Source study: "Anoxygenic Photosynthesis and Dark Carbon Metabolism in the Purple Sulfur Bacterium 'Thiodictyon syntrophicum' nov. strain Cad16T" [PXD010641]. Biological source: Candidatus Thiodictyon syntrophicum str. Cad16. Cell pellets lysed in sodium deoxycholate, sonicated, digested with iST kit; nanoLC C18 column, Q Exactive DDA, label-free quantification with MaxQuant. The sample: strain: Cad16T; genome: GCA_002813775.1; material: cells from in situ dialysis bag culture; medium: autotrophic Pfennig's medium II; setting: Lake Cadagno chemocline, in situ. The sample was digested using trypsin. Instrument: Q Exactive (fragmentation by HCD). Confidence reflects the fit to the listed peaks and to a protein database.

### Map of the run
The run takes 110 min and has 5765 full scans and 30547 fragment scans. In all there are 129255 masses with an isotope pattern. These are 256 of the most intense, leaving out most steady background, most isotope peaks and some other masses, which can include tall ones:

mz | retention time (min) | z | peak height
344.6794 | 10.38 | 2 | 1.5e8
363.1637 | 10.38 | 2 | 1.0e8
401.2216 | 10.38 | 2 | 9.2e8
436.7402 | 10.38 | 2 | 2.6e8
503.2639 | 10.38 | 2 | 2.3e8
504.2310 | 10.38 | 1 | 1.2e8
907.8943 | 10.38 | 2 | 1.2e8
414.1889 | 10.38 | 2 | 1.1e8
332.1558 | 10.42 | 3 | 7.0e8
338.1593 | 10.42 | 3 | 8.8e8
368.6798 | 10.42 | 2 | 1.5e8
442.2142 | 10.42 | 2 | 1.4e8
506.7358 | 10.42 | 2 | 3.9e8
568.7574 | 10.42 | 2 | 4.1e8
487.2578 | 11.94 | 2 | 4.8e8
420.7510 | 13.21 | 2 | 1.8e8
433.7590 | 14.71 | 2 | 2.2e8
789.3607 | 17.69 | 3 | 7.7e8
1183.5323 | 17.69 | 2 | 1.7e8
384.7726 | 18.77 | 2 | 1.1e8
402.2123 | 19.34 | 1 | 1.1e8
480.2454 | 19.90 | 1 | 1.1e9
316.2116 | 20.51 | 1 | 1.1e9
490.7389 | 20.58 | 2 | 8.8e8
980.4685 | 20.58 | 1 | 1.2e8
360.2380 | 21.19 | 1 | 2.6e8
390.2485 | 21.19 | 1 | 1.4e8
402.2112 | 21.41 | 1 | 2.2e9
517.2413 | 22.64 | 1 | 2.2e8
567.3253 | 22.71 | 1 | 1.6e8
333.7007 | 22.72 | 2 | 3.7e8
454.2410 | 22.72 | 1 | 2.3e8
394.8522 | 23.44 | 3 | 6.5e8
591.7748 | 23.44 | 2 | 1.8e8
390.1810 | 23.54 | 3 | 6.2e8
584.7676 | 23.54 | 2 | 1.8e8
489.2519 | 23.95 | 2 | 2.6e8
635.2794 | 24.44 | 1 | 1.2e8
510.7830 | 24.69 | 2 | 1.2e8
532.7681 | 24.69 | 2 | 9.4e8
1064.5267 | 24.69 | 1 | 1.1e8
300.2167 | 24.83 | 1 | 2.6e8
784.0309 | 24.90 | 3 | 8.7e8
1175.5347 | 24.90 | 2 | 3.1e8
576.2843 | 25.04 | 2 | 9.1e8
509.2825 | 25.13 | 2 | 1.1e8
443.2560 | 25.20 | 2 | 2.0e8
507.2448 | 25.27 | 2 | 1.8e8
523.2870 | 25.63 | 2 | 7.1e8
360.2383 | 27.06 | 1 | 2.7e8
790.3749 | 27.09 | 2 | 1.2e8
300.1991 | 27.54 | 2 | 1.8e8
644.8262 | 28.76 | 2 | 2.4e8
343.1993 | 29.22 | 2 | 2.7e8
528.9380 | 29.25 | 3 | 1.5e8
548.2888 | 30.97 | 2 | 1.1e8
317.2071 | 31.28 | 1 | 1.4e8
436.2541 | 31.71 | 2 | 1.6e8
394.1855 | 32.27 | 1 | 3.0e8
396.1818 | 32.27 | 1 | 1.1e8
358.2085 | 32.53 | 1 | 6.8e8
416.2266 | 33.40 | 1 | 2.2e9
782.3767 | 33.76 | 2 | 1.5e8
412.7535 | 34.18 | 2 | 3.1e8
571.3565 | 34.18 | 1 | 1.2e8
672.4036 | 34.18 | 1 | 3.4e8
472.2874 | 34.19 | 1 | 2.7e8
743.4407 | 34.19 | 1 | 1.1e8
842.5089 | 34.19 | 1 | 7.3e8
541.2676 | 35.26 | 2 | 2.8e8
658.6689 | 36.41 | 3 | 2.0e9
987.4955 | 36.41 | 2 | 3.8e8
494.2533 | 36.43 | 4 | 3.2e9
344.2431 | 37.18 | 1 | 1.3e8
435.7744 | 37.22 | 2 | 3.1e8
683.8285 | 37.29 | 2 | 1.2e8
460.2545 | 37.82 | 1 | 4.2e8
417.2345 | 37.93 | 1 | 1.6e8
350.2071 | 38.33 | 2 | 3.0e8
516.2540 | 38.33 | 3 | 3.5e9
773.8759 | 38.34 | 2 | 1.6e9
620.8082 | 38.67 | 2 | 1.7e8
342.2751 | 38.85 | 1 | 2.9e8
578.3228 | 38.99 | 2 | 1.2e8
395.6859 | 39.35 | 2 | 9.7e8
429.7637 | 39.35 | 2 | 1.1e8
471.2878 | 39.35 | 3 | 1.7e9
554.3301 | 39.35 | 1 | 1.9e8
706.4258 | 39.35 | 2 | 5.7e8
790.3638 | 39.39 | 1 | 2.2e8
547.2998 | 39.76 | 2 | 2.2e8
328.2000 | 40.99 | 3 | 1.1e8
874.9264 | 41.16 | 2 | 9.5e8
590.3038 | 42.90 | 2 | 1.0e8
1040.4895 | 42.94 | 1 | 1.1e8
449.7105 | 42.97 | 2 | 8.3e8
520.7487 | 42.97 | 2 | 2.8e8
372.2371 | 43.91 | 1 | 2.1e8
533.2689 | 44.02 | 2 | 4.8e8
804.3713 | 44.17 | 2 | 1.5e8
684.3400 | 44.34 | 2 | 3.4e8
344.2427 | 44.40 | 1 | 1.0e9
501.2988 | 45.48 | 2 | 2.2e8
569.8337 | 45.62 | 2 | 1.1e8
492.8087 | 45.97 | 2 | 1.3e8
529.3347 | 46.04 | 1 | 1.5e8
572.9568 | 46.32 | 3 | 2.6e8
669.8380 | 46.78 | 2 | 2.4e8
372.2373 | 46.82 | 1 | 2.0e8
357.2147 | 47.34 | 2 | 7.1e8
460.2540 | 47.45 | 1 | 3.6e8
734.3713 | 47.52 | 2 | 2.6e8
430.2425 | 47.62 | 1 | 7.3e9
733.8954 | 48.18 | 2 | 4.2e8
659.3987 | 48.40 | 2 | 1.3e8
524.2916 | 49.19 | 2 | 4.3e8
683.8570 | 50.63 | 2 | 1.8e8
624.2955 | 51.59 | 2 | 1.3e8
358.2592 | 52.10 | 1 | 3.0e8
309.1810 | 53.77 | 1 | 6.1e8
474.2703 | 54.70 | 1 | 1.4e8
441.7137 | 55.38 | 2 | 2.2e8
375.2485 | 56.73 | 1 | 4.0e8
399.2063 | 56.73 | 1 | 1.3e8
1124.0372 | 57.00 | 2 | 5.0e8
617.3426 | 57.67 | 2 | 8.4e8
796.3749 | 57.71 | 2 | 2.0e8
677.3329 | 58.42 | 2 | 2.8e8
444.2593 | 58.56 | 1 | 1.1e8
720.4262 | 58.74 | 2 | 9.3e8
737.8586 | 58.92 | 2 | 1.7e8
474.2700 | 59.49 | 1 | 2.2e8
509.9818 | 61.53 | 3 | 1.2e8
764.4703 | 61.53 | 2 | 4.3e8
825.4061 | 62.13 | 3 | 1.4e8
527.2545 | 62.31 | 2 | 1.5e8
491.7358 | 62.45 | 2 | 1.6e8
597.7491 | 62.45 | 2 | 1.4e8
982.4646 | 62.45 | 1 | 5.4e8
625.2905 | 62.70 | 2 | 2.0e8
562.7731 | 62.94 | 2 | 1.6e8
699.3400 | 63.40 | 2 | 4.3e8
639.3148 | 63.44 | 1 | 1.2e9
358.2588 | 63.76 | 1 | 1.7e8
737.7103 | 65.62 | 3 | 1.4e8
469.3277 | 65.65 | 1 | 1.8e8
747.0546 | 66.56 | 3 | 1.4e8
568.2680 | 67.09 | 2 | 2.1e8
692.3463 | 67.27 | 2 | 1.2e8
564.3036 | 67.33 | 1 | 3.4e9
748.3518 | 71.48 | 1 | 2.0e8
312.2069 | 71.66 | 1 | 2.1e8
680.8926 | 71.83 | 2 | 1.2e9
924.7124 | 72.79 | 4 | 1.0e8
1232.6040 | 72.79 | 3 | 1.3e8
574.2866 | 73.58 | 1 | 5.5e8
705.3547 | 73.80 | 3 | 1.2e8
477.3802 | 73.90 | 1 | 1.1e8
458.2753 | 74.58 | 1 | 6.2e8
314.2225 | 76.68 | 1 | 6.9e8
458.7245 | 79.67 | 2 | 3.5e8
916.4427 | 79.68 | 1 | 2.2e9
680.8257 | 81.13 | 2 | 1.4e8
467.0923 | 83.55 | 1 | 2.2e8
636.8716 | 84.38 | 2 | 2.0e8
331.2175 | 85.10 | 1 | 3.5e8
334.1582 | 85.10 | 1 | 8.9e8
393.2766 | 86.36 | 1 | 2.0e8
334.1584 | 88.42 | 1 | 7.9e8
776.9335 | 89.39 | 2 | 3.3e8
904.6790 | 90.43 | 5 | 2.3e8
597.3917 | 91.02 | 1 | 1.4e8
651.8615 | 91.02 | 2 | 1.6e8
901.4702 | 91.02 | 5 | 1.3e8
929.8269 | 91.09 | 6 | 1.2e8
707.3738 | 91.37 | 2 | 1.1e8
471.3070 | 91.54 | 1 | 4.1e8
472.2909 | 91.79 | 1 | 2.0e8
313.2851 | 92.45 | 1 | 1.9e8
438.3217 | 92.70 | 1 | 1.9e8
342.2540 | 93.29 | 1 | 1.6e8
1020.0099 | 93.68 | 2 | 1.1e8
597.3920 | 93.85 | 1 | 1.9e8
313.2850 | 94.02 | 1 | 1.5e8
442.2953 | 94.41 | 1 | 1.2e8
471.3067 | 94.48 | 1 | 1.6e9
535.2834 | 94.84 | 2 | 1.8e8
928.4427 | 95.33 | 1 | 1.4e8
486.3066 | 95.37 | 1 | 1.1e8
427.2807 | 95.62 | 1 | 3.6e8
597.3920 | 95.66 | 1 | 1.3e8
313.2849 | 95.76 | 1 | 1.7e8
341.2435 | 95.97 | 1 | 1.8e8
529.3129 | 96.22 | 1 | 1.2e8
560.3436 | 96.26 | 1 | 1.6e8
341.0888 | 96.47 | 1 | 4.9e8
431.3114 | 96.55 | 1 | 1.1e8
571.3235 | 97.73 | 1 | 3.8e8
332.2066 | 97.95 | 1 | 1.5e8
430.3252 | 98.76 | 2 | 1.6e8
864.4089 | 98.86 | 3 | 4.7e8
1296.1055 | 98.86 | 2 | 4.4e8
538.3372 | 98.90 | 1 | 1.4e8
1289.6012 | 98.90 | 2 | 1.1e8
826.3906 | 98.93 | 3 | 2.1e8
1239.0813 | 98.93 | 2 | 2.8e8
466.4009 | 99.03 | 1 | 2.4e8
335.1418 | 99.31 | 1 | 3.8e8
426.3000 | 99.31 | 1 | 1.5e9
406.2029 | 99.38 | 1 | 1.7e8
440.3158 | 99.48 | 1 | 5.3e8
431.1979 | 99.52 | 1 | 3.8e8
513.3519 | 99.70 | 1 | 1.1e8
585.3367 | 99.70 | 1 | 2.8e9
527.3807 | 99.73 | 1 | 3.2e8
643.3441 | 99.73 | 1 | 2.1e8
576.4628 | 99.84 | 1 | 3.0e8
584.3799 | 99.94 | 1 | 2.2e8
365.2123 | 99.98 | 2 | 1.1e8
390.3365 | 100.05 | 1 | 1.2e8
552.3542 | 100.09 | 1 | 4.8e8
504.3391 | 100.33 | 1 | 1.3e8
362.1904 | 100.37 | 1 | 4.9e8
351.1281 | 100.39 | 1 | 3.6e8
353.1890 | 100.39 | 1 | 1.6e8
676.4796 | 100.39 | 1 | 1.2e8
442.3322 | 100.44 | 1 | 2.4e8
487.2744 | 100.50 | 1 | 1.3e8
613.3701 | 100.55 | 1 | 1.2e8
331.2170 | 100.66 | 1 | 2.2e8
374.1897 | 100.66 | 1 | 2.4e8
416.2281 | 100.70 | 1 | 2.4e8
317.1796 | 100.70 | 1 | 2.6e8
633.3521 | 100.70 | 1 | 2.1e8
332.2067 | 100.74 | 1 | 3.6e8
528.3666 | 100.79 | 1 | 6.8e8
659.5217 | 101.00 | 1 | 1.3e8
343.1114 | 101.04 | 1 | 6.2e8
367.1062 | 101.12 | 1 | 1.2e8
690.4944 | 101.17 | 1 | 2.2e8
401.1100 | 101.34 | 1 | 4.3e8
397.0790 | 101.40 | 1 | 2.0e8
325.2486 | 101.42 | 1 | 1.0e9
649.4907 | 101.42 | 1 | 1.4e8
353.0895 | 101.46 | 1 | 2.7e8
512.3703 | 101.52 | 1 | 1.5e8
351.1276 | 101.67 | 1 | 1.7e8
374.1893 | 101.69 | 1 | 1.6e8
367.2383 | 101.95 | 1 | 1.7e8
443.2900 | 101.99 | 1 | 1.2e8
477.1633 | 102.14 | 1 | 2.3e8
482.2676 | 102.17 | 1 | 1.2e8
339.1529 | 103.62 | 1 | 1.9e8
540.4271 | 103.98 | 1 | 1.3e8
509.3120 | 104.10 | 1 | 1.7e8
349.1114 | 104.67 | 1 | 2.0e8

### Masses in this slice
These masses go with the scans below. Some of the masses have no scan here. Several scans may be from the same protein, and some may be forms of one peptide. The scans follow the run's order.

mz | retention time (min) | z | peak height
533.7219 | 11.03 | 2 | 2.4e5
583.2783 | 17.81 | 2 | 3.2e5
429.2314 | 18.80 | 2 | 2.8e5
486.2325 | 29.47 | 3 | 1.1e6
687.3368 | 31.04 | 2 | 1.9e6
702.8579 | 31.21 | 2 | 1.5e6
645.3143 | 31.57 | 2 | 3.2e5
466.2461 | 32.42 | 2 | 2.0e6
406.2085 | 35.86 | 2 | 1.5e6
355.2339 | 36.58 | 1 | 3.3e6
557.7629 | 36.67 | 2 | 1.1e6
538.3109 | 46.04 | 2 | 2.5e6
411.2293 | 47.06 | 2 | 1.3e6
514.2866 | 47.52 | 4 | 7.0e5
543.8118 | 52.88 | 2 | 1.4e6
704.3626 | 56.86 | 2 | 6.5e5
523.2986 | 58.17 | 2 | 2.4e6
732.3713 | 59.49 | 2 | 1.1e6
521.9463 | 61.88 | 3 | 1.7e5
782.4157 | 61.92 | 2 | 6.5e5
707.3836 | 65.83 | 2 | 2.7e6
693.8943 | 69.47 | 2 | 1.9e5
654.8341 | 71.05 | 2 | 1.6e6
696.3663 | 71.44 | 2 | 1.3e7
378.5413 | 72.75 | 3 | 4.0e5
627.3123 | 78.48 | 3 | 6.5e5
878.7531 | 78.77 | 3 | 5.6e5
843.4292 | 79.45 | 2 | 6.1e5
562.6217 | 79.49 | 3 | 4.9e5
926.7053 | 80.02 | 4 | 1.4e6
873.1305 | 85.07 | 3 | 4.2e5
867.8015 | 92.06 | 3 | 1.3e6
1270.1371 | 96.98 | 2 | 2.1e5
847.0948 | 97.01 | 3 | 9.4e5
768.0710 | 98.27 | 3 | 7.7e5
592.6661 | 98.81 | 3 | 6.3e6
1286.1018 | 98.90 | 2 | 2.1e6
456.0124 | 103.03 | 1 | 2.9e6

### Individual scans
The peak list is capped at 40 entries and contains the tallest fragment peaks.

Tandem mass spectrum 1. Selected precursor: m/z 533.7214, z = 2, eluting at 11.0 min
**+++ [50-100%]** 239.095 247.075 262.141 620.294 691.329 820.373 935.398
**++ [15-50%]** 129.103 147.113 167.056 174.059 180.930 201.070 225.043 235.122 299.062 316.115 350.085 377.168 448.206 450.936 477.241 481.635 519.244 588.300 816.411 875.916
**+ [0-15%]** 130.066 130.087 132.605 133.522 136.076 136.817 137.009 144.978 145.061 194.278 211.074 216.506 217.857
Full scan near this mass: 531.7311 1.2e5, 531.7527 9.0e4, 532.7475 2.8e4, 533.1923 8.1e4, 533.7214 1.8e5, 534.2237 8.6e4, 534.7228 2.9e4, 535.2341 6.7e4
Ranking:
* MDEATAADDK (confidence 99%)
Identified fragments: 147.113 [y1] | 262.141 [y2] | 377.168 [y3] | 448.206 [y4] | 519.244 [y5] | 620.294 [y6] | 691.329 [y7] | 820.373 [y8] | 935.398 [y9] | 247.075 [b2] | 129.103 [y1-H2O] | 130.087 [y1-NH3] | 316.115 [internal-DEA]

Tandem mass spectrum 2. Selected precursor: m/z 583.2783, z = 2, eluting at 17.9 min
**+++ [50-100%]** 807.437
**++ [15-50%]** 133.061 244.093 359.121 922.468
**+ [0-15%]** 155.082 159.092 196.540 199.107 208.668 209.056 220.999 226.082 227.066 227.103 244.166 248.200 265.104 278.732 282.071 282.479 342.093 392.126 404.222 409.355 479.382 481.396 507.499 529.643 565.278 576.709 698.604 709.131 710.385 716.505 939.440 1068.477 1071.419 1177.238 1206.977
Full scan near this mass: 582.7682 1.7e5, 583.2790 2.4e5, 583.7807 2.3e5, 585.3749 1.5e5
Ranking:
* DQDPGAPGPSPK (confidence 90%)
Identified fragments: 244.166 [y2] | 710.385 [y8] | 807.437 [y9] | 404.222 [y9^2] | 922.468 [y10] | 244.093 [b2] | 359.121 [b3] | 226.082 [b2-H2O] | 227.066 [b2-NH3] | 342.093 [b3-NH3] | 155.082 [internal-PG]

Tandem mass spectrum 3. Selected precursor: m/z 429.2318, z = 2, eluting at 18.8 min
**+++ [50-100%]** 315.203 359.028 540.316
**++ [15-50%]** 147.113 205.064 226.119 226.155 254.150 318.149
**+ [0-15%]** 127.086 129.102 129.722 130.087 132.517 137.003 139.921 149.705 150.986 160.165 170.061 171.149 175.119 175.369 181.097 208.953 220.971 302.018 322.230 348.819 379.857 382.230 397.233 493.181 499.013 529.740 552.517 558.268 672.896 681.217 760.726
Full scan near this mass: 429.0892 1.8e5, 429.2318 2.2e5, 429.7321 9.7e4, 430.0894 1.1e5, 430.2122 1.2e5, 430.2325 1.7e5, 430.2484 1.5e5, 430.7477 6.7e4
Ranking:
* M(ox)GLPQPAK (confidence 98%)
Identified fragments: 147.113 [y1] | 315.203 [y3] | 540.316 [y5] | 205.064 [b2] | 318.149 [b3] | 129.102 [y1-H2O] | 130.087 [y1-NH3] | 254.150 [b3-CH4SO] | 397.233 [prec-CH4SO^2] | 226.119 [internal-PQ]

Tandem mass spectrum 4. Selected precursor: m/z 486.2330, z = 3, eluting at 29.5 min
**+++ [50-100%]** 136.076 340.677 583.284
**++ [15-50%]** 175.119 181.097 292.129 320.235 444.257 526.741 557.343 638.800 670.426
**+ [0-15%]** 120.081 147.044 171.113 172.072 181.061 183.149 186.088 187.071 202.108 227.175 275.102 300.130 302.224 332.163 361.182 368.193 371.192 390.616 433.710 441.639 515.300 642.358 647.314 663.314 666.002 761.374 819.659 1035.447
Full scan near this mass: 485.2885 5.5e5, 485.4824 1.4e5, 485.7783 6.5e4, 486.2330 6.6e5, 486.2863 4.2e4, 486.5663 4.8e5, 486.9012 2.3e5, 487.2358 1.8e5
Ranking:
* YQLGEADYRGER (confidence 99%)
Identified fragments: 175.119 [y1] | 361.182 [y3] | 181.097 [y3^2] | 340.677 [y5^2] | 433.710 [y7^2] | 526.741 [y9^2] | 583.284 [y10^2] | 647.314 [y11^2] | 292.129 [b2] | 332.163 [y5-NH3^2] | 1035.447 [y9-NH3] | 638.800 [y11-NH3^2] | 275.102 [b2-NH3] | 171.113 [internal-LG] | 187.071 [internal-GE] | 371.192 [internal-LGEA] | 136.076 [imm. Y]

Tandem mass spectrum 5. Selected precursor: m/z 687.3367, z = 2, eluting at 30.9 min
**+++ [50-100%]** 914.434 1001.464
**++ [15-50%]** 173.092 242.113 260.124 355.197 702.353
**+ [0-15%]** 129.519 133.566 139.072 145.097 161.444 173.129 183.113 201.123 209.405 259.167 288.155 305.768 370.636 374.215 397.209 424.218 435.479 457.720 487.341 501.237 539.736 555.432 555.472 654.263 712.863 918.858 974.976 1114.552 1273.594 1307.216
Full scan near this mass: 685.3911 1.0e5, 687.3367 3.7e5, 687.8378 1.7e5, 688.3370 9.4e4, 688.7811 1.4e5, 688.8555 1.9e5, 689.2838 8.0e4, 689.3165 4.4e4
Ranking:
* TASISPDVNDAGAR (confidence 90%)
Identified fragments: 374.215 [y4] | 702.353 [y7] | 914.434 [y9] | 457.720 [y9^2] | 1001.464 [y10] | 501.237 [y10^2] | 1114.552 [y11] | 173.092 [b2] | 260.124 [b3] | 242.113 [b3-H2O] | 355.197 [b4-H2O] | 145.097 [a2] | 173.129 [internal-SI-CO] | 183.113 [internal-SI-H2O] | 201.123 [internal-SI] | 288.155 [internal-SIS]

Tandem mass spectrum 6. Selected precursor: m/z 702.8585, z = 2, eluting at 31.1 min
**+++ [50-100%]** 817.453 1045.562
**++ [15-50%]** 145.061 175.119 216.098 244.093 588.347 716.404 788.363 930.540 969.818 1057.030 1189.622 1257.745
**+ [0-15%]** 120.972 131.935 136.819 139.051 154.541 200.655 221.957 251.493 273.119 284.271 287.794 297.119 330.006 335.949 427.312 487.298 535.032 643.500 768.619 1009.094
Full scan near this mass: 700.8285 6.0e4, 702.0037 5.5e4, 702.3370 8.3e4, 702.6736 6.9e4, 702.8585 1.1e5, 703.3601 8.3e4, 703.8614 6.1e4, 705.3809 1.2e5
Ranking:
* SGAGSDLTQTQAIR (confidence 99%)
Identified fragments: 175.119 [y1] | 487.298 [y4] | 588.347 [y5] | 716.404 [y6] | 817.453 [y7] | 930.540 [y8] | 1045.562 [y9] | 1189.622 [y11] | 145.061 [b2] | 216.098 [b3] | 273.119 [b4]

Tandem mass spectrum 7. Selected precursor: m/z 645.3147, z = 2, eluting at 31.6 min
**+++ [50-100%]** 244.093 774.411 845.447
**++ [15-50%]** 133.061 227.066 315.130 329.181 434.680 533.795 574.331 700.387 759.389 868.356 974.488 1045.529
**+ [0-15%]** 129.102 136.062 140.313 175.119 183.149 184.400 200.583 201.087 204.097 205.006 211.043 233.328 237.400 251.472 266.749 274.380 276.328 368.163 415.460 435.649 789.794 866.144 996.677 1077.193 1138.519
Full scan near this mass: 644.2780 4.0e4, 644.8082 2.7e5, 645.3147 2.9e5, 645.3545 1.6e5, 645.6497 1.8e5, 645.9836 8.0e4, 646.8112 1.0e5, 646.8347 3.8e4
Ranking:
* DQAEAEAGAAISR picked at isotope +1 (confidence 99%)
Identified fragments: 175.119 [y1] | 574.331 [y6] | 774.411 [y8] | 845.447 [y9] | 974.488 [y10] | 1045.529 [y11] | 244.093 [b2] | 315.130 [b3] | 227.066 [b2-NH3] | 201.087 [internal-AE]

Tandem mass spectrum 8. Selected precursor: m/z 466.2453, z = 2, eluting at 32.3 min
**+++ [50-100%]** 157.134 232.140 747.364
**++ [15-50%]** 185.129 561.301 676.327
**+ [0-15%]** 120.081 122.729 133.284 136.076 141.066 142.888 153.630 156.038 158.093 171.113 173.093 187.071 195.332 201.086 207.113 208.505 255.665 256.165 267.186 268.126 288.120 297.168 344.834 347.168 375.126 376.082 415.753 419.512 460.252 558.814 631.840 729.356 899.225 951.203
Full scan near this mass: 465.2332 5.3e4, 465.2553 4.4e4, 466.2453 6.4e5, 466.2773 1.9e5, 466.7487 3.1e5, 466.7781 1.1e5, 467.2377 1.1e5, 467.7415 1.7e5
Ranking:
* AIADTLDGR (confidence 99%)
Identified fragments: 232.140 [y2] | 347.168 [y3] | 460.252 [y4] | 561.301 [y5] | 676.327 [y6] | 747.364 [y7] | 185.129 [b2] | 256.165 [b3] | 158.093 [y1-NH3] | 729.356 [y7-H2O] | 157.134 [a2] | 187.071 [internal-AD] | 288.120 [internal-ADT]

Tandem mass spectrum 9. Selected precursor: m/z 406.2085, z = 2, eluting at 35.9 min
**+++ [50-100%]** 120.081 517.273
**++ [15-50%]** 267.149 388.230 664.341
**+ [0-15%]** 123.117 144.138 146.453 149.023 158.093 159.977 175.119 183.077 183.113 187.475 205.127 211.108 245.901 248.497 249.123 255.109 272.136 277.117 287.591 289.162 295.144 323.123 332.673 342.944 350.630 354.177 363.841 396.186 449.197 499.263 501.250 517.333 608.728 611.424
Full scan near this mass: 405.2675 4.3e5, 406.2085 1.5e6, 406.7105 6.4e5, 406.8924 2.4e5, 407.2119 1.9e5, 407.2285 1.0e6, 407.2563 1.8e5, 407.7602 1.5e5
Ranking: unassigned

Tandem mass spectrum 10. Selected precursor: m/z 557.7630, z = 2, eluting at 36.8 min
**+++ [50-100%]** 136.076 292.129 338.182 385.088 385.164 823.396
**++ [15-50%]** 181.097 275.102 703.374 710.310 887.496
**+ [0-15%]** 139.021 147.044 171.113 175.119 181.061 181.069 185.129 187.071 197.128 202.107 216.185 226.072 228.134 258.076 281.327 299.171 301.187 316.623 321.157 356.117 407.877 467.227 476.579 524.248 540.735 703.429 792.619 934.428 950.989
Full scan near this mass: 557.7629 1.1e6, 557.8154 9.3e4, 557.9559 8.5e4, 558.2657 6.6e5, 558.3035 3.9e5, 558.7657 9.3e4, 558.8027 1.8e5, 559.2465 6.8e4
Ranking:
* YQLGEADYR (confidence 99%)
Identified fragments: 175.119 [y1] | 338.182 [y2] | 524.248 [y4] | 710.310 [y6] | 823.396 [y7] | 292.129 [b2] | 321.157 [y2-NH3] | 934.428 [y8-NH3] | 467.227 [y8-H2O^2] | 275.102 [b2-NH3] | 171.113 [internal-LG] | 187.071 [internal-GE] | 299.171 [internal-QLG] | 136.076 [imm. Y]

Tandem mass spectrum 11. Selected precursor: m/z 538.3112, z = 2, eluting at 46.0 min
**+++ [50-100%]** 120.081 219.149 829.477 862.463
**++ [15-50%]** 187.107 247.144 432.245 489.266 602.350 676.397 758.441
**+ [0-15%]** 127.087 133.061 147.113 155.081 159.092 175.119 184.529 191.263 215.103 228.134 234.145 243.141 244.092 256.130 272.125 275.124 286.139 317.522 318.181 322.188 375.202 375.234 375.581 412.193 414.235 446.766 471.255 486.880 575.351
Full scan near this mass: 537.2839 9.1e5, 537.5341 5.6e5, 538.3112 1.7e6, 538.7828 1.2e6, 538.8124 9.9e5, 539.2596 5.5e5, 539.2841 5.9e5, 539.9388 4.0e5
Ranking:
* FVAGVLGPTSK (confidence 99%)
Identified fragments: 147.113 [y1] | 234.145 [y2] | 432.245 [y4] | 489.266 [y5] | 602.350 [y6] | 758.441 [y8] | 829.477 [y9] | 247.144 [b2] | 318.181 [b3] | 375.202 [b4] | 414.235 [y4-H2O] | 471.255 [y5-H2O] | 219.149 [a2] | 127.087 [internal-GP-CO] | 155.081 [internal-GP] | 228.134 [internal-VAG] | 256.130 [internal-GPT] | 286.139 [internal-PTS] | 120.081 [imm. F]

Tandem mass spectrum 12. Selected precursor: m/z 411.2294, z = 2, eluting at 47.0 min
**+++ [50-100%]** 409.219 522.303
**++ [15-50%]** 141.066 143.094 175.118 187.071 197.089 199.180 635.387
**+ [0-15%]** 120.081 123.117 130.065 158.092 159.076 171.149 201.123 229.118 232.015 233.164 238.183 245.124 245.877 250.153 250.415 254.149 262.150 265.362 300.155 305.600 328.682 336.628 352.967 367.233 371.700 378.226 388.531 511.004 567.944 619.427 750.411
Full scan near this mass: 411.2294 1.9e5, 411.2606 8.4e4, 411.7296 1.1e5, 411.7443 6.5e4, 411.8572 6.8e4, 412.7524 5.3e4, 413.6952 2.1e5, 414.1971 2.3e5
Ranking:
* ADLIFSR (confidence 99%)
Identified fragments: 175.118 [y1] | 262.150 [y2] | 409.219 [y3] | 522.303 [y4] | 635.387 [y5] | 750.411 [y6] | 187.071 [b2] | 300.155 [b3] | 158.092 [y1-NH3] | 245.124 [y2-NH3] | 159.076 [a2] | 201.123 [internal-DL-CO] | 229.118 [internal-DL] | 120.081 [imm. F]

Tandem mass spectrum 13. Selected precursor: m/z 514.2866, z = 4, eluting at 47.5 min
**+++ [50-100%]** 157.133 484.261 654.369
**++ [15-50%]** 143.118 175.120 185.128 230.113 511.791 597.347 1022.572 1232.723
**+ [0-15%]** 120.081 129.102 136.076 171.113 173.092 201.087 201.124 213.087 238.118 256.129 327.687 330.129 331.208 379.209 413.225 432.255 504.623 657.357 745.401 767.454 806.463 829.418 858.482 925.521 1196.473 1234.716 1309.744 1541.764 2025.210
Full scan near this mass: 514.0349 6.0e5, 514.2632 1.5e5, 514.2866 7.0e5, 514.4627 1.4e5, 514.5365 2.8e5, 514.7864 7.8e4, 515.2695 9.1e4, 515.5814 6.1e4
Ranking:
* LAEEVAAHPLPGTLGIAHTR picked at isotope +1 (confidence 99%)
Identified fragments: 175.120 [y1] | 413.225 [y3] | 484.261 [y4] | 597.347 [y5] | 654.369 [y6] | 327.687 [y6^2] | 767.454 [y7] | 925.521 [y9] | 1022.572 [y10] | 511.791 [y10^2] | 1232.723 [y12] | 504.623 [y15^3] | 185.128 [b2] | 157.133 [a2] | 143.118 [internal-VA-CO] | 171.113 [internal-VA] | 173.092 [internal-AE-CO] | 201.087 [internal-AE] | 238.118 [internal-PGT-H2O] | 256.129 [internal-PGT] | 330.129 [internal-AEE] | 379.209 [internal-VAAH]

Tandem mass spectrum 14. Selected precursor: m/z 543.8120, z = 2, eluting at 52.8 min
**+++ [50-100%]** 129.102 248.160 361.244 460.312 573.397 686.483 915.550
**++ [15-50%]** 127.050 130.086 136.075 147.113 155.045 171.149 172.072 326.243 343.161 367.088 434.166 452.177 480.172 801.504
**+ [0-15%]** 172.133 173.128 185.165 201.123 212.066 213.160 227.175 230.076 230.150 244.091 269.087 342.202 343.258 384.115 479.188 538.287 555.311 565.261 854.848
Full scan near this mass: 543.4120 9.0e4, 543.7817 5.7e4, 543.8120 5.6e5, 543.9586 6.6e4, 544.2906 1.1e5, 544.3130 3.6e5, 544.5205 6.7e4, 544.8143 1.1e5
Ranking:
* GNNDLLVLTK (confidence 99%)
Identified fragments: 147.113 [y1] | 248.160 [y2] | 361.244 [y3] | 460.312 [y4] | 573.397 [y5] | 686.483 [y6] | 801.504 [y7] | 915.550 [y8] | 172.072 [b2] | 129.102 [y1-H2O] | 130.086 [y1-NH3] | 230.150 [y2-H2O] | 155.045 [b2-NH3] | 269.087 [b3-NH3] | 384.115 [b4-NH3] | 185.165 [internal-LV-CO] | 213.160 [internal-LV] | 227.175 [internal-LL] | 230.076 [internal-ND] | 326.243 [internal-LLV] | 342.202 [internal-DLL] | 343.161 [internal-NDL]

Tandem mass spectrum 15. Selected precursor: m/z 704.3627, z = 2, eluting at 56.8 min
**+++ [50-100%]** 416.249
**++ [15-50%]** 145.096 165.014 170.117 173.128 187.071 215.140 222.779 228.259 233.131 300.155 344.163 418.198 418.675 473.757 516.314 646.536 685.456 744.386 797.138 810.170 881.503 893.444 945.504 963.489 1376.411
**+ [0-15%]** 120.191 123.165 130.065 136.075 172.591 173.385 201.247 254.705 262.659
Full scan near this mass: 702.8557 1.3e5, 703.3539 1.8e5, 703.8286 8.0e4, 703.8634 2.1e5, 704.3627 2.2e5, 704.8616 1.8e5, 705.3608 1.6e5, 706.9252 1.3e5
Ranking:
* GELYPIAM(ox)EGALK (confidence 90%)
Identified fragments: 945.504 [y9] | 187.071 [b2] | 300.155 [b3] | 744.386 [b7] | 881.503 [y9-CH4SO] | 136.075 [imm. Y]

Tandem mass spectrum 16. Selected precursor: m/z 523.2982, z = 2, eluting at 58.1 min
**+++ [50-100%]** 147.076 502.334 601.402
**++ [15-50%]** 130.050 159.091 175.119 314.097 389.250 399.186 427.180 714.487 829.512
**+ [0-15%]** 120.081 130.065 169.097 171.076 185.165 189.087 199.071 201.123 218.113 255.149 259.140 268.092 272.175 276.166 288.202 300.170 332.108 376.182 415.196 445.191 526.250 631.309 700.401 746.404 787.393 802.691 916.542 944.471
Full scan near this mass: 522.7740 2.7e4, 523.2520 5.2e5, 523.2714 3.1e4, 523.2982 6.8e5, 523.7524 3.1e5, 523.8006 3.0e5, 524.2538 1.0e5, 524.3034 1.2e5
Ranking:
* ESDLVLLTR (confidence 99%)
Identified fragments: 175.119 [y1] | 276.166 [y2] | 389.250 [y3] | 502.334 [y4] | 601.402 [y5] | 714.487 [y6] | 829.512 [y7] | 916.542 [y8] | 332.108 [b3] | 445.191 [b4] | 259.140 [y2-NH3] | 199.071 [b2-H2O] | 314.097 [b3-H2O] | 427.180 [b4-H2O] | 526.250 [b5-H2O] | 189.087 [a2]

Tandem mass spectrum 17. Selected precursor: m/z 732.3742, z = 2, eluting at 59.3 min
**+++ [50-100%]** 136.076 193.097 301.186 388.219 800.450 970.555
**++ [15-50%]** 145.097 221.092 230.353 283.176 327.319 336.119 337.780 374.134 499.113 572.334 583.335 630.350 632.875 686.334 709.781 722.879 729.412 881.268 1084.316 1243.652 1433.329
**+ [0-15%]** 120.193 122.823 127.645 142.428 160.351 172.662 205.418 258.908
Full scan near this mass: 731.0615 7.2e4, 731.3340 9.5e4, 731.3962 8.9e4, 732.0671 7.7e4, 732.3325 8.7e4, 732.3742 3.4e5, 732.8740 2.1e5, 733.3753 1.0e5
Ranking:
* GYDSAGIAVLESPGK (confidence 99%)
Identified fragments: 301.186 [y3] | 388.219 [y4] | 630.350 [y6] | 729.412 [y7] | 800.450 [y8] | 970.555 [y10] | 1243.652 [y13] | 221.092 [b2] | 336.119 [b3] | 283.176 [y3-H2O] | 193.097 [a2] | 136.076 [imm. Y]

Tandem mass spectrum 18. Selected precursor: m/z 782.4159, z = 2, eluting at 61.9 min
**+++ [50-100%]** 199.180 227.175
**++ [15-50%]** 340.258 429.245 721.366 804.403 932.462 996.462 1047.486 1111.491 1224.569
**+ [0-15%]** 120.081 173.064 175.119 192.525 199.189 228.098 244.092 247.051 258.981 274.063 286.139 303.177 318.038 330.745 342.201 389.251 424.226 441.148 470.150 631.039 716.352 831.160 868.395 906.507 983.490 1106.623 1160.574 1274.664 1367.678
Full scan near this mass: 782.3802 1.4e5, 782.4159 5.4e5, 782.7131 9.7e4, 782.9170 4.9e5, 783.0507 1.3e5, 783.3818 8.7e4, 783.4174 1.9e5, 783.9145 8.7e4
Ranking:
* ILILDGAM(ox)GTM(ox)IQR (confidence 99%)
Identified fragments: 175.119 [y1] | 303.177 [y2] | 721.366 [y6] | 868.395 [y7] | 996.462 [y9] | 1111.491 [y10] | 1224.569 [y11] | 227.175 [b2] | 340.258 [b3] | 804.403 [y7-CH4SO] | 932.462 [y9-CH4SO] | 1047.486 [y10-CH4SO] | 1160.574 [y11-CH4SO] | 199.180 [a2] | 244.092 [internal-DGA] | 286.139 [internal-LDG] | 342.201 [internal-ILD]

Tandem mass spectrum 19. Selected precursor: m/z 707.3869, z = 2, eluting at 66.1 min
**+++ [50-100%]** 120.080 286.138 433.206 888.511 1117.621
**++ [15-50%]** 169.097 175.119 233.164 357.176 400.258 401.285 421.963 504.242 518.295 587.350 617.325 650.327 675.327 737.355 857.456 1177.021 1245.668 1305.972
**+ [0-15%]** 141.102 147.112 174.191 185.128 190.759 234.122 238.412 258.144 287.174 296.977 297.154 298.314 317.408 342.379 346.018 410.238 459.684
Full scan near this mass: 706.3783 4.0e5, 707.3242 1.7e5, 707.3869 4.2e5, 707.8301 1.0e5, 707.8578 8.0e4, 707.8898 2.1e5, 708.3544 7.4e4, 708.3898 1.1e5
Ranking:
* PAQTQSTLADLLR (confidence 99%)
Identified fragments: 175.119 [y1] | 401.285 [y3] | 587.350 [y5] | 888.511 [y8] | 1117.621 [y10] | 1245.668 [y11] | 169.097 [b2] | 297.154 [b3] | 141.102 [a2]

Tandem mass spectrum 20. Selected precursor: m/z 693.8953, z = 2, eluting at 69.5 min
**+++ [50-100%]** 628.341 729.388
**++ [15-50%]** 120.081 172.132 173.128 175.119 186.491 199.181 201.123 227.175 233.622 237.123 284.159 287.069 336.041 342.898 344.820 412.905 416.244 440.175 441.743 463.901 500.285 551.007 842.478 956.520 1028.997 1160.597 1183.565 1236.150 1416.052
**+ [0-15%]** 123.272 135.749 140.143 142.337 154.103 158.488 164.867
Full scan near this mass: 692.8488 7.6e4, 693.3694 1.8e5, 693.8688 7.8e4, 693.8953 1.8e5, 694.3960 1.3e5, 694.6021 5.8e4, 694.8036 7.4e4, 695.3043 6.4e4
Ranking:
* IIGFNITPEQVR (confidence 90%)
Identified fragments: 175.119 [y1] | 628.341 [y5] | 729.388 [y6] | 842.478 [y7] | 956.520 [y8] | 1160.597 [y10] | 227.175 [b2] | 199.181 [a2] | 120.081 [imm. F]

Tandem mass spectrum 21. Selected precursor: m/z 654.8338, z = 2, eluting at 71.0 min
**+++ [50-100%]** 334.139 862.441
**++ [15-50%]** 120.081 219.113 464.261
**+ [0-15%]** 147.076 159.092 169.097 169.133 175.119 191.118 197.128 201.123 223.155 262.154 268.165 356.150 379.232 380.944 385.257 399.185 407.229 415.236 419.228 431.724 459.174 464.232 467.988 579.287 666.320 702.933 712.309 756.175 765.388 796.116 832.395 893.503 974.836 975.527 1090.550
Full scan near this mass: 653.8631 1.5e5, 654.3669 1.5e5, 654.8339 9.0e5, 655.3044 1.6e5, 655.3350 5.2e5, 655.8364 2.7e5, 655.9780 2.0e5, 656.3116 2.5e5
Ranking:
* FADLPVSDFAAR (confidence 99%)
Identified fragments: 175.119 [y1] | 464.261 [y4] | 579.287 [y5] | 666.320 [y6] | 765.388 [y7] | 862.441 [y8] | 431.724 [y8^2] | 975.527 [y9] | 1090.550 [y10] | 219.113 [b2] | 334.139 [b3] | 191.118 [a2] | 169.133 [internal-PV-CO] | 197.128 [internal-PV] | 399.185 [internal-PVSD] | 120.081 [imm. F]

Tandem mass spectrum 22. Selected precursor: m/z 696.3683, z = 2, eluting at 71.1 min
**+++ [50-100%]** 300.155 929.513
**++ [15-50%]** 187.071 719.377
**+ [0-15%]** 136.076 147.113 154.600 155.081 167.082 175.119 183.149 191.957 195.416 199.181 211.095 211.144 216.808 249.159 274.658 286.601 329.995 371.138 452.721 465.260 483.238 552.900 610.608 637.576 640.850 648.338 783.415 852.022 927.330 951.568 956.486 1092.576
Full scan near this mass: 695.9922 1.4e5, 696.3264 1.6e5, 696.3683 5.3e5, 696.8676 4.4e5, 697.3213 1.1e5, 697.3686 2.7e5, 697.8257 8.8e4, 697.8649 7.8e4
Against scan 15, the neutral mass is about 15.99 Da lighter. Recurring here: that scan's b2 and b3. Shifted by that mass: scan 15's y9 to 929.513.
Ranking:
* GELYPIAMEGALK (confidence 99%)
Identified fragments: 147.113 [y1] | 648.338 [y6] | 719.377 [y7] | 929.513 [y9] | 465.260 [y9^2] | 1092.576 [y10] | 187.071 [b2] | 300.155 [b3] | 183.149 [internal-PI-CO] | 211.144 [internal-PI] | 136.076 [imm. Y]

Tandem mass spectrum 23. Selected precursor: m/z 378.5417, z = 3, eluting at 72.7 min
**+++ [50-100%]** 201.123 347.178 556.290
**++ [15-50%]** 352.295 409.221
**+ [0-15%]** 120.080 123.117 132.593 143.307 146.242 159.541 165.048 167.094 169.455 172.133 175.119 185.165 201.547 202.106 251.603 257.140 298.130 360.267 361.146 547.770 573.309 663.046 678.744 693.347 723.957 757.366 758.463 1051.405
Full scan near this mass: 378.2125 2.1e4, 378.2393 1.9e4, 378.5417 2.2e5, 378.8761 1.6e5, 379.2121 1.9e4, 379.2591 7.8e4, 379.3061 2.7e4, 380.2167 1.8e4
Ranking:
* DLLVHFSFR (confidence 99%)
Identified fragments: 175.119 [y1] | 409.221 [y3] | 556.290 [y4] | 693.347 [y5] | 347.178 [y5^2] | 201.123 [a2] | 120.080 [imm. F]

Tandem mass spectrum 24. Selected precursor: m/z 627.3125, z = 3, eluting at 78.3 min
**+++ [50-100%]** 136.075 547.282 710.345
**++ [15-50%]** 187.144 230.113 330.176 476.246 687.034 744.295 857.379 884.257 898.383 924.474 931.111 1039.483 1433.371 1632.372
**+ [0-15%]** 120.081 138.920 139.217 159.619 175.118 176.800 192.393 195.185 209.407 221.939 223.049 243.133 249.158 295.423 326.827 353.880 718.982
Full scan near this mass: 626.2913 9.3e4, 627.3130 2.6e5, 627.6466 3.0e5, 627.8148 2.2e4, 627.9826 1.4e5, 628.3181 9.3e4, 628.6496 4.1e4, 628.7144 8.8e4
Ranking:
* NTHFDELVTIYAEATR (confidence 90%)
Identified fragments: 175.118 [y1] | 476.246 [y4] | 547.282 [y5] | 710.345 [y6] | 924.474 [y8] | 744.295 [b6] | 857.379 [b7] | 330.176 [y3-NH3] | 230.113 [y4-NH3^2] | 1039.483 [b9-H2O] | 243.133 [internal-EL] | 120.081 [imm. F] | 136.075 [imm. Y]

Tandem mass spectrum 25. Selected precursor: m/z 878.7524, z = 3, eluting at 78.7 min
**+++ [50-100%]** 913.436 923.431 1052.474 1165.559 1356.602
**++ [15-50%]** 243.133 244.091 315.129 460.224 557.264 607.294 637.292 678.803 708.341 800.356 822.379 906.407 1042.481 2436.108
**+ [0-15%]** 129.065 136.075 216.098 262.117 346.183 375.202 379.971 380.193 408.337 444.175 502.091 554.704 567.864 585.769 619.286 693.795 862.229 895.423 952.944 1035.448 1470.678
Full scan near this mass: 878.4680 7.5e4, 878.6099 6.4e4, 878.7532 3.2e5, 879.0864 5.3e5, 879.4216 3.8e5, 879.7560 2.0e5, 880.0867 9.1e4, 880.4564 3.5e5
Ranking:
* EIHEQYLEAGADILETNTFNGNR (confidence 99%)
Identified fragments: 346.183 [y3] | 460.224 [y4] | 607.294 [y5] | 708.341 [y6] | 822.379 [y7] | 923.431 [y8] | 1052.474 [y9] | 1165.559 [y10] | 243.133 [b2] | 380.193 [b3] | 637.292 [b5] | 800.356 [b6] | 913.436 [b7] | 1042.481 [b8] | 557.264 [b9^2] | 585.769 [b10^2] | 1356.602 [b12] | 678.803 [b12^2] | 906.407 [y8-NH3] | 1035.448 [y9-NH3] | 619.286 [b5-H2O] | 895.423 [b7-H2O] | 129.065 [internal-AG] | 216.098 [internal-TN] | 244.091 [internal-GAD] | 262.117 [internal-FN] | 315.129 [internal-AGAD] | 136.075 [imm. Y]

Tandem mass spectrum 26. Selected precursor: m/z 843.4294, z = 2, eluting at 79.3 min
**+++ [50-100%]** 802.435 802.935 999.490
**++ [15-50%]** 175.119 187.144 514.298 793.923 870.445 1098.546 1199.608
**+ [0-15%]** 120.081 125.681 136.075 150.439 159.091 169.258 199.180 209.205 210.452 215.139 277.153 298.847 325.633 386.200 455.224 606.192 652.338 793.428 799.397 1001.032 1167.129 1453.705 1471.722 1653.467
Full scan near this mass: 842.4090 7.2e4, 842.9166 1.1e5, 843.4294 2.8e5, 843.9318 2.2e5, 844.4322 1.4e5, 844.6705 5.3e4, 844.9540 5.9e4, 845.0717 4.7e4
Ranking:
* TLSGQTVEAFYNSLR (confidence 99%)
Identified fragments: 175.119 [y1] | 652.338 [y5] | 799.397 [y6] | 870.445 [y7] | 999.490 [y8] | 1098.546 [y9] | 1199.608 [y10] | 1471.722 [y13] | 215.139 [b2] | 1453.705 [y13-H2O] | 187.144 [a2] | 386.200 [internal-LSGQ] | 120.081 [imm. F] | 136.075 [imm. Y]

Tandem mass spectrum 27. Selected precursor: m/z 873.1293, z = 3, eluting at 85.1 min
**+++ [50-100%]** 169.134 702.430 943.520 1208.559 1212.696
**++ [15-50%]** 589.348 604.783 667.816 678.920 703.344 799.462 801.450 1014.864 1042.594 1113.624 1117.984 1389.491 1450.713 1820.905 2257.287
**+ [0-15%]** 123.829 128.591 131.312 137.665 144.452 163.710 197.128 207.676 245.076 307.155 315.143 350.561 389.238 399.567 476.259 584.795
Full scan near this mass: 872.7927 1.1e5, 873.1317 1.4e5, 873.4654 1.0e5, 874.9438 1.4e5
Ranking:
* HGPLALIDEDM(ox)PVVAVAANNALLEK picked at isotope +1 (confidence 90%)
Identified fragments: 389.238 [y3] | 801.450 [y7] | 943.520 [y9] | 1042.594 [y10] | 1113.624 [y11] | 1212.696 [y12] | 476.259 [b5] | 589.348 [b6] | 702.430 [b7] | 1208.559 [b11] | 604.783 [b11^2] | 169.134 [internal-PV-CO] | 197.128 [internal-PV] | 245.076 [internal-DE]

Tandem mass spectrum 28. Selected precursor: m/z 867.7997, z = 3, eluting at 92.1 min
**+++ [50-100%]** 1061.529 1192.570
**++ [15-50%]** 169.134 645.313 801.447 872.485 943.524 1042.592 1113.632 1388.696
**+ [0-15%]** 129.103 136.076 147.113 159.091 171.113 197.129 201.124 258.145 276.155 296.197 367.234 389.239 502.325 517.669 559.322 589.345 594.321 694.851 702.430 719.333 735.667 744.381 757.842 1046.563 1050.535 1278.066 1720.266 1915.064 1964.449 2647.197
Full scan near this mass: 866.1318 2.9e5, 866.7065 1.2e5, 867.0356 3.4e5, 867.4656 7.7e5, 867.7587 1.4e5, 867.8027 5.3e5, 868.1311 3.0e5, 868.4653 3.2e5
Ranking:
* HGPLALIDEDMPVVAVAANNALLEK picked at isotope +1 (confidence 99%)
Identified fragments: 147.113 [y1] | 276.155 [y2] | 389.239 [y3] | 502.325 [y4] | 801.447 [y7] | 872.485 [y8] | 943.524 [y9] | 1042.592 [y10] | 1113.632 [y11] | 589.345 [b6] | 702.430 [b7] | 1061.529 [b10] | 1192.570 [b11] | 645.313 [b12^2] | 1388.696 [b13] | 694.851 [b13^2] | 744.381 [b14^2] | 129.103 [y1-H2O] | 258.145 [y2-H2O] | 169.134 [internal-PV-CO] | 171.113 [internal-VA] | 197.129 [internal-PV] | 296.197 [internal-PVV] | 367.234 [internal-PVVA]

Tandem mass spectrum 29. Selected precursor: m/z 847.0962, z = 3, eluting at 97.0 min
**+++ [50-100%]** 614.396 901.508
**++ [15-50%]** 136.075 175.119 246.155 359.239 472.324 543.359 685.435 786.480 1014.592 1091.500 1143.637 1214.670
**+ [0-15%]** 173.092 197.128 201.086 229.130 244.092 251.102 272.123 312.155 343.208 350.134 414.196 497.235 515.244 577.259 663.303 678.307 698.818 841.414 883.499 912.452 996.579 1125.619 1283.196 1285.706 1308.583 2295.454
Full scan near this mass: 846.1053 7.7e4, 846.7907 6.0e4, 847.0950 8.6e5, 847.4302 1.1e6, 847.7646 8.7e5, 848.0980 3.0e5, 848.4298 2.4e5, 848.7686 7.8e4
Ranking:
* LSQADYGLQDYAAEIDTAAALLAR (confidence 99%)
Identified fragments: 175.119 [y1] | 246.155 [y2] | 359.239 [y3] | 472.324 [y4] | 543.359 [y5] | 614.396 [y6] | 685.435 [y7] | 786.480 [y8] | 901.508 [y9] | 1014.592 [y10] | 1143.637 [y11] | 1214.670 [y12] | 1285.706 [y13] | 515.244 [b5] | 678.307 [b6] | 1091.500 [b10] | 229.130 [y2-NH3] | 883.499 [y9-H2O] | 996.579 [y10-H2O] | 1125.619 [y11-H2O] | 312.155 [b3-NH3] | 497.235 [b5-H2O] | 841.414 [prec-NH3^3] | 173.092 [internal-TA] | 201.086 [internal-AE] | 244.092 [internal-QD] | 272.123 [internal-AAE] | 350.134 [internal-ADY] | 414.196 [internal-GLQD] | 136.075 [imm. Y]

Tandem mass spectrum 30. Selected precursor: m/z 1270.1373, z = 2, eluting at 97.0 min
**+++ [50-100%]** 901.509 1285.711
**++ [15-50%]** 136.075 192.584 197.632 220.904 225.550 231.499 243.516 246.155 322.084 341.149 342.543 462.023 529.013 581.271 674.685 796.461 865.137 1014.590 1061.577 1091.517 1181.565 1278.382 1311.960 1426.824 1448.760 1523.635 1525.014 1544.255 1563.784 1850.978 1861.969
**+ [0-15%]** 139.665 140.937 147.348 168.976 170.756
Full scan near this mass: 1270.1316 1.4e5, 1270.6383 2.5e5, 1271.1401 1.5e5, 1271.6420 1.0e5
Same neutral mass as scan 29, in a different charge state and at about the same time. Shared peaks include scan 29's b10, y2, y9, y10 and y13.
Ranking:
* LSQADYGLQDYAAEIDTAAALLAR (confidence 90%)
Identified fragments: 246.155 [y2] | 901.509 [y9] | 1014.590 [y10] | 1285.711 [y13] | 1448.760 [y14] | 1563.784 [y15] | 1861.969 [y18] | 1091.517 [b10] | 136.075 [imm. Y]

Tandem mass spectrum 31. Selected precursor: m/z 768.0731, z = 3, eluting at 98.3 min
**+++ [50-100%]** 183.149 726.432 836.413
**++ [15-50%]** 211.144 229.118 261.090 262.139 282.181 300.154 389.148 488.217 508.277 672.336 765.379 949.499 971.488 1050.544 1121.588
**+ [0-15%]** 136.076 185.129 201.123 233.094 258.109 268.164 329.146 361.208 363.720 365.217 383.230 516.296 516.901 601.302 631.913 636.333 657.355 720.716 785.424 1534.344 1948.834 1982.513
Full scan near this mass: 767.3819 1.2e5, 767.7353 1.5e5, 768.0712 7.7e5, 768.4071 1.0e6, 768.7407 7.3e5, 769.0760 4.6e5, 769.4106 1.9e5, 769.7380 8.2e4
Ranking:
* MEQVLALDAPIATLAEQFVDK (confidence 99%)
Identified fragments: 262.139 [y2] | 361.208 [y3] | 508.277 [y4] | 636.333 [y5] | 765.379 [y6] | 836.413 [y7] | 949.499 [y8] | 1050.544 [y9] | 1121.588 [y10] | 261.090 [b2] | 389.148 [b3] | 488.217 [b4] | 601.302 [b5] | 672.336 [b6] | 785.424 [b7] | 971.488 [b9] | 657.355 [y12-H2O^2] | 233.094 [a2] | 183.149 [internal-PI-CO] | 185.129 [internal-LA] | 201.123 [internal-LD-CO] | 211.144 [internal-PI] | 229.118 [internal-LD] | 258.109 [internal-EQ] | 282.181 [internal-API] | 300.154 [internal-ALD] | 329.146 [internal-AEQ] | 383.230 [internal-PIAT]

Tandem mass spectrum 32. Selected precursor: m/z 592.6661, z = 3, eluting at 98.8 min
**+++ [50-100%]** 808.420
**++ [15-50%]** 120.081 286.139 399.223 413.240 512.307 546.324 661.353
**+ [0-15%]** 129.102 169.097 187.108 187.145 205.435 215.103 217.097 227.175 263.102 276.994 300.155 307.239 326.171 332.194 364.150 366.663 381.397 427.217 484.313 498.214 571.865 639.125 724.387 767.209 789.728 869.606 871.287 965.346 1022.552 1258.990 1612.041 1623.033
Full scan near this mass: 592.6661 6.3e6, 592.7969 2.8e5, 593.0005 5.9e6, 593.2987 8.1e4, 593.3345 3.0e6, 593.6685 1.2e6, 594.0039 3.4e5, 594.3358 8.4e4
Ranking:
* VDAILIETIFDTLNAK (confidence 99%)
Identified fragments: 332.194 [y3] | 546.324 [y5] | 661.353 [y6] | 808.420 [y7] | 1022.552 [y9] | 215.103 [b2] | 286.139 [b3] | 399.223 [b4] | 512.307 [b5] | 129.102 [y1-H2O] | 187.108 [a2] | 484.313 [a5] | 227.175 [internal-IL] | 263.102 [internal-FD] | 300.155 [internal-DAI] | 364.150 [internal-FDT] | 413.240 [internal-DAIL] | 120.081 [imm. F]

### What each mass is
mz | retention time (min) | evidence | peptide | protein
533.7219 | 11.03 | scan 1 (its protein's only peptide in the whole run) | MDEATAADDK | Uncharacterized protein (A0A2K8UA53) (rests on one peptide)
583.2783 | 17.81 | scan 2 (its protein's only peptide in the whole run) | DQDPGAPGPSPK | histidine kinase (A0A2K8U253) (rests on one peptide)
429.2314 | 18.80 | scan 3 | M(ox)GLPQPAK | Methyltransferase domain-containing protein (A0A2K8UG60)
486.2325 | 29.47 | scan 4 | YQLGEADYRGER | Methionine synthase (A0A2K8U5P9)
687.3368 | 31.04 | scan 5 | TASISPDVNDAGAR | Methionine synthase (A0A2K8U5P9)
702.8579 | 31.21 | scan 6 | SGAGSDLTQTQAIR | Methyltransferase domain-containing protein (A0A2K8UG60)
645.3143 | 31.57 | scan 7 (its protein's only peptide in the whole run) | DQAEAEAGAAISR picked at isotope +1 | Uncharacterized protein (A0A2K8UA53) (rests on one peptide)
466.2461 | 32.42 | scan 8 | AIADTLDGR | glmS
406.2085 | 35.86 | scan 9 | unlabelled | -
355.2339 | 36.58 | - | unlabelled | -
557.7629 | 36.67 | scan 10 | YQLGEADYR | Methionine synthase (A0A2K8U5P9)
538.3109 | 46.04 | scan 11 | FVAGVLGPTSK | Methionine synthase (A0A2K8U5P9)
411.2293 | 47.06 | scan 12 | ADLIFSR | Methyltransferase domain-containing protein (A0A2K8UG60)
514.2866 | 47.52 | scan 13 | LAEEVAAHPLPGTLGIAHTR picked at isotope +1 | glmS
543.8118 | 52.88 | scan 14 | GNNDLLVLTK | Methionine synthase (A0A2K8U5P9)
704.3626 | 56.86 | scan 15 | GELYPIAM(ox)EGALK | glmS
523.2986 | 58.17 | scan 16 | ESDLVLLTR | glmS
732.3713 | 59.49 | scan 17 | GYDSAGIAVLESPGK | glmS
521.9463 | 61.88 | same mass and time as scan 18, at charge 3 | ILILDGAM(ox)GTM(ox)IQR | Methionine synthase (A0A2K8U5P9)
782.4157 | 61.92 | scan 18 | ILILDGAM(ox)GTM(ox)IQR | Methionine synthase (A0A2K8U5P9)
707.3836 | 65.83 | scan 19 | PAQTQSTLADLLR | Methionine synthase (A0A2K8U5P9)
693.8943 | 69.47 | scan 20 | IIGFNITPEQVR | Polyketide synthase-like methyltransferase domain-containing protein (A0A2K8UGC7)
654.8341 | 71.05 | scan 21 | FADLPVSDFAAR | Methyltransferase domain-containing protein (A0A2K8UG60)
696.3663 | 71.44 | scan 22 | GELYPIAMEGALK | glmS
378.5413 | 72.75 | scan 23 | DLLVHFSFR | Methyltransferase domain-containing protein (A0A2K8UG60)
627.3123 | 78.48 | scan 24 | NTHFDELVTIYAEATR | Methionine synthase (A0A2K8U5P9)
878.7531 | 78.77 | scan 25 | EIHEQYLEAGADILETNTFNGNR | Methionine synthase (A0A2K8U5P9)
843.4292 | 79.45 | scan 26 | TLSGQTVEAFYNSLR | Methionine synthase (A0A2K8U5P9)
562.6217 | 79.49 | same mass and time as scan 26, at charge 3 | TLSGQTVEAFYNSLR | Methionine synthase (A0A2K8U5P9)
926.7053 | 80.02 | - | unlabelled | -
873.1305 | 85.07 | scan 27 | HGPLALIDEDM(ox)PVVAVAANNALLEK picked at isotope +1 | glmS
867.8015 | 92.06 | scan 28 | HGPLALIDEDMPVVAVAANNALLEK picked at isotope +1 | glmS
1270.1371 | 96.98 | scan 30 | LSQADYGLQDYAAEIDTAAALLAR | Methionine synthase (A0A2K8U5P9)
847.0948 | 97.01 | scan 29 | LSQADYGLQDYAAEIDTAAALLAR | Methionine synthase (A0A2K8U5P9)
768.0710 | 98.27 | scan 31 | MEQVLALDAPIATLAEQFVDK | glmS
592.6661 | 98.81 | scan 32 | VDAILIETIFDTLNAK | Methionine synthase (A0A2K8U5P9)
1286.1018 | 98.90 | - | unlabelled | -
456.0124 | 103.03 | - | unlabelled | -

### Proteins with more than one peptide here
- Scans 1 and 7: 2 peptides of Uncharacterized protein (THSYN_15925, A0A2K8UA53, Candidatus Thiodictyon). These scans cover residues 112-121 and 135-147 of its 169 residues.
- Scans 3, 6, 12, 21 and 23: 5 peptides of Methyltransferase domain-containing protein (THSYN_28820, A0A2K8UG60, Candidatus Thiodictyon). These scans cover residues 12-19, 47-60, 132-147 and 223-234 of its 238 residues.
- Scans 4, 5, 10, 11, 14, 18, 19, 24, 25, 26, 29, 30 and 32: 12 peptides of Methionine synthase (THSYN_04930, A0A2K8U5P9, Candidatus Thiodictyon). These scans cover residues 2-14, 17-42, 52-61, 67-113, 129-169, 176-191 and 223-237 of its 351 residues.
- Scans 8, 13, 15, 16, 17, 22, 27, 28 and 31: 7 peptides of Glutamine--fructose-6-phosphate aminotransferase [isomerizing] (glmS, A0A2K8UG33, Candidatus Thiodictyon). These scans cover residues 28-42, 55-74, 264-272, 386-394, 446-466, 475-487 and 506-530 of its 610 residues.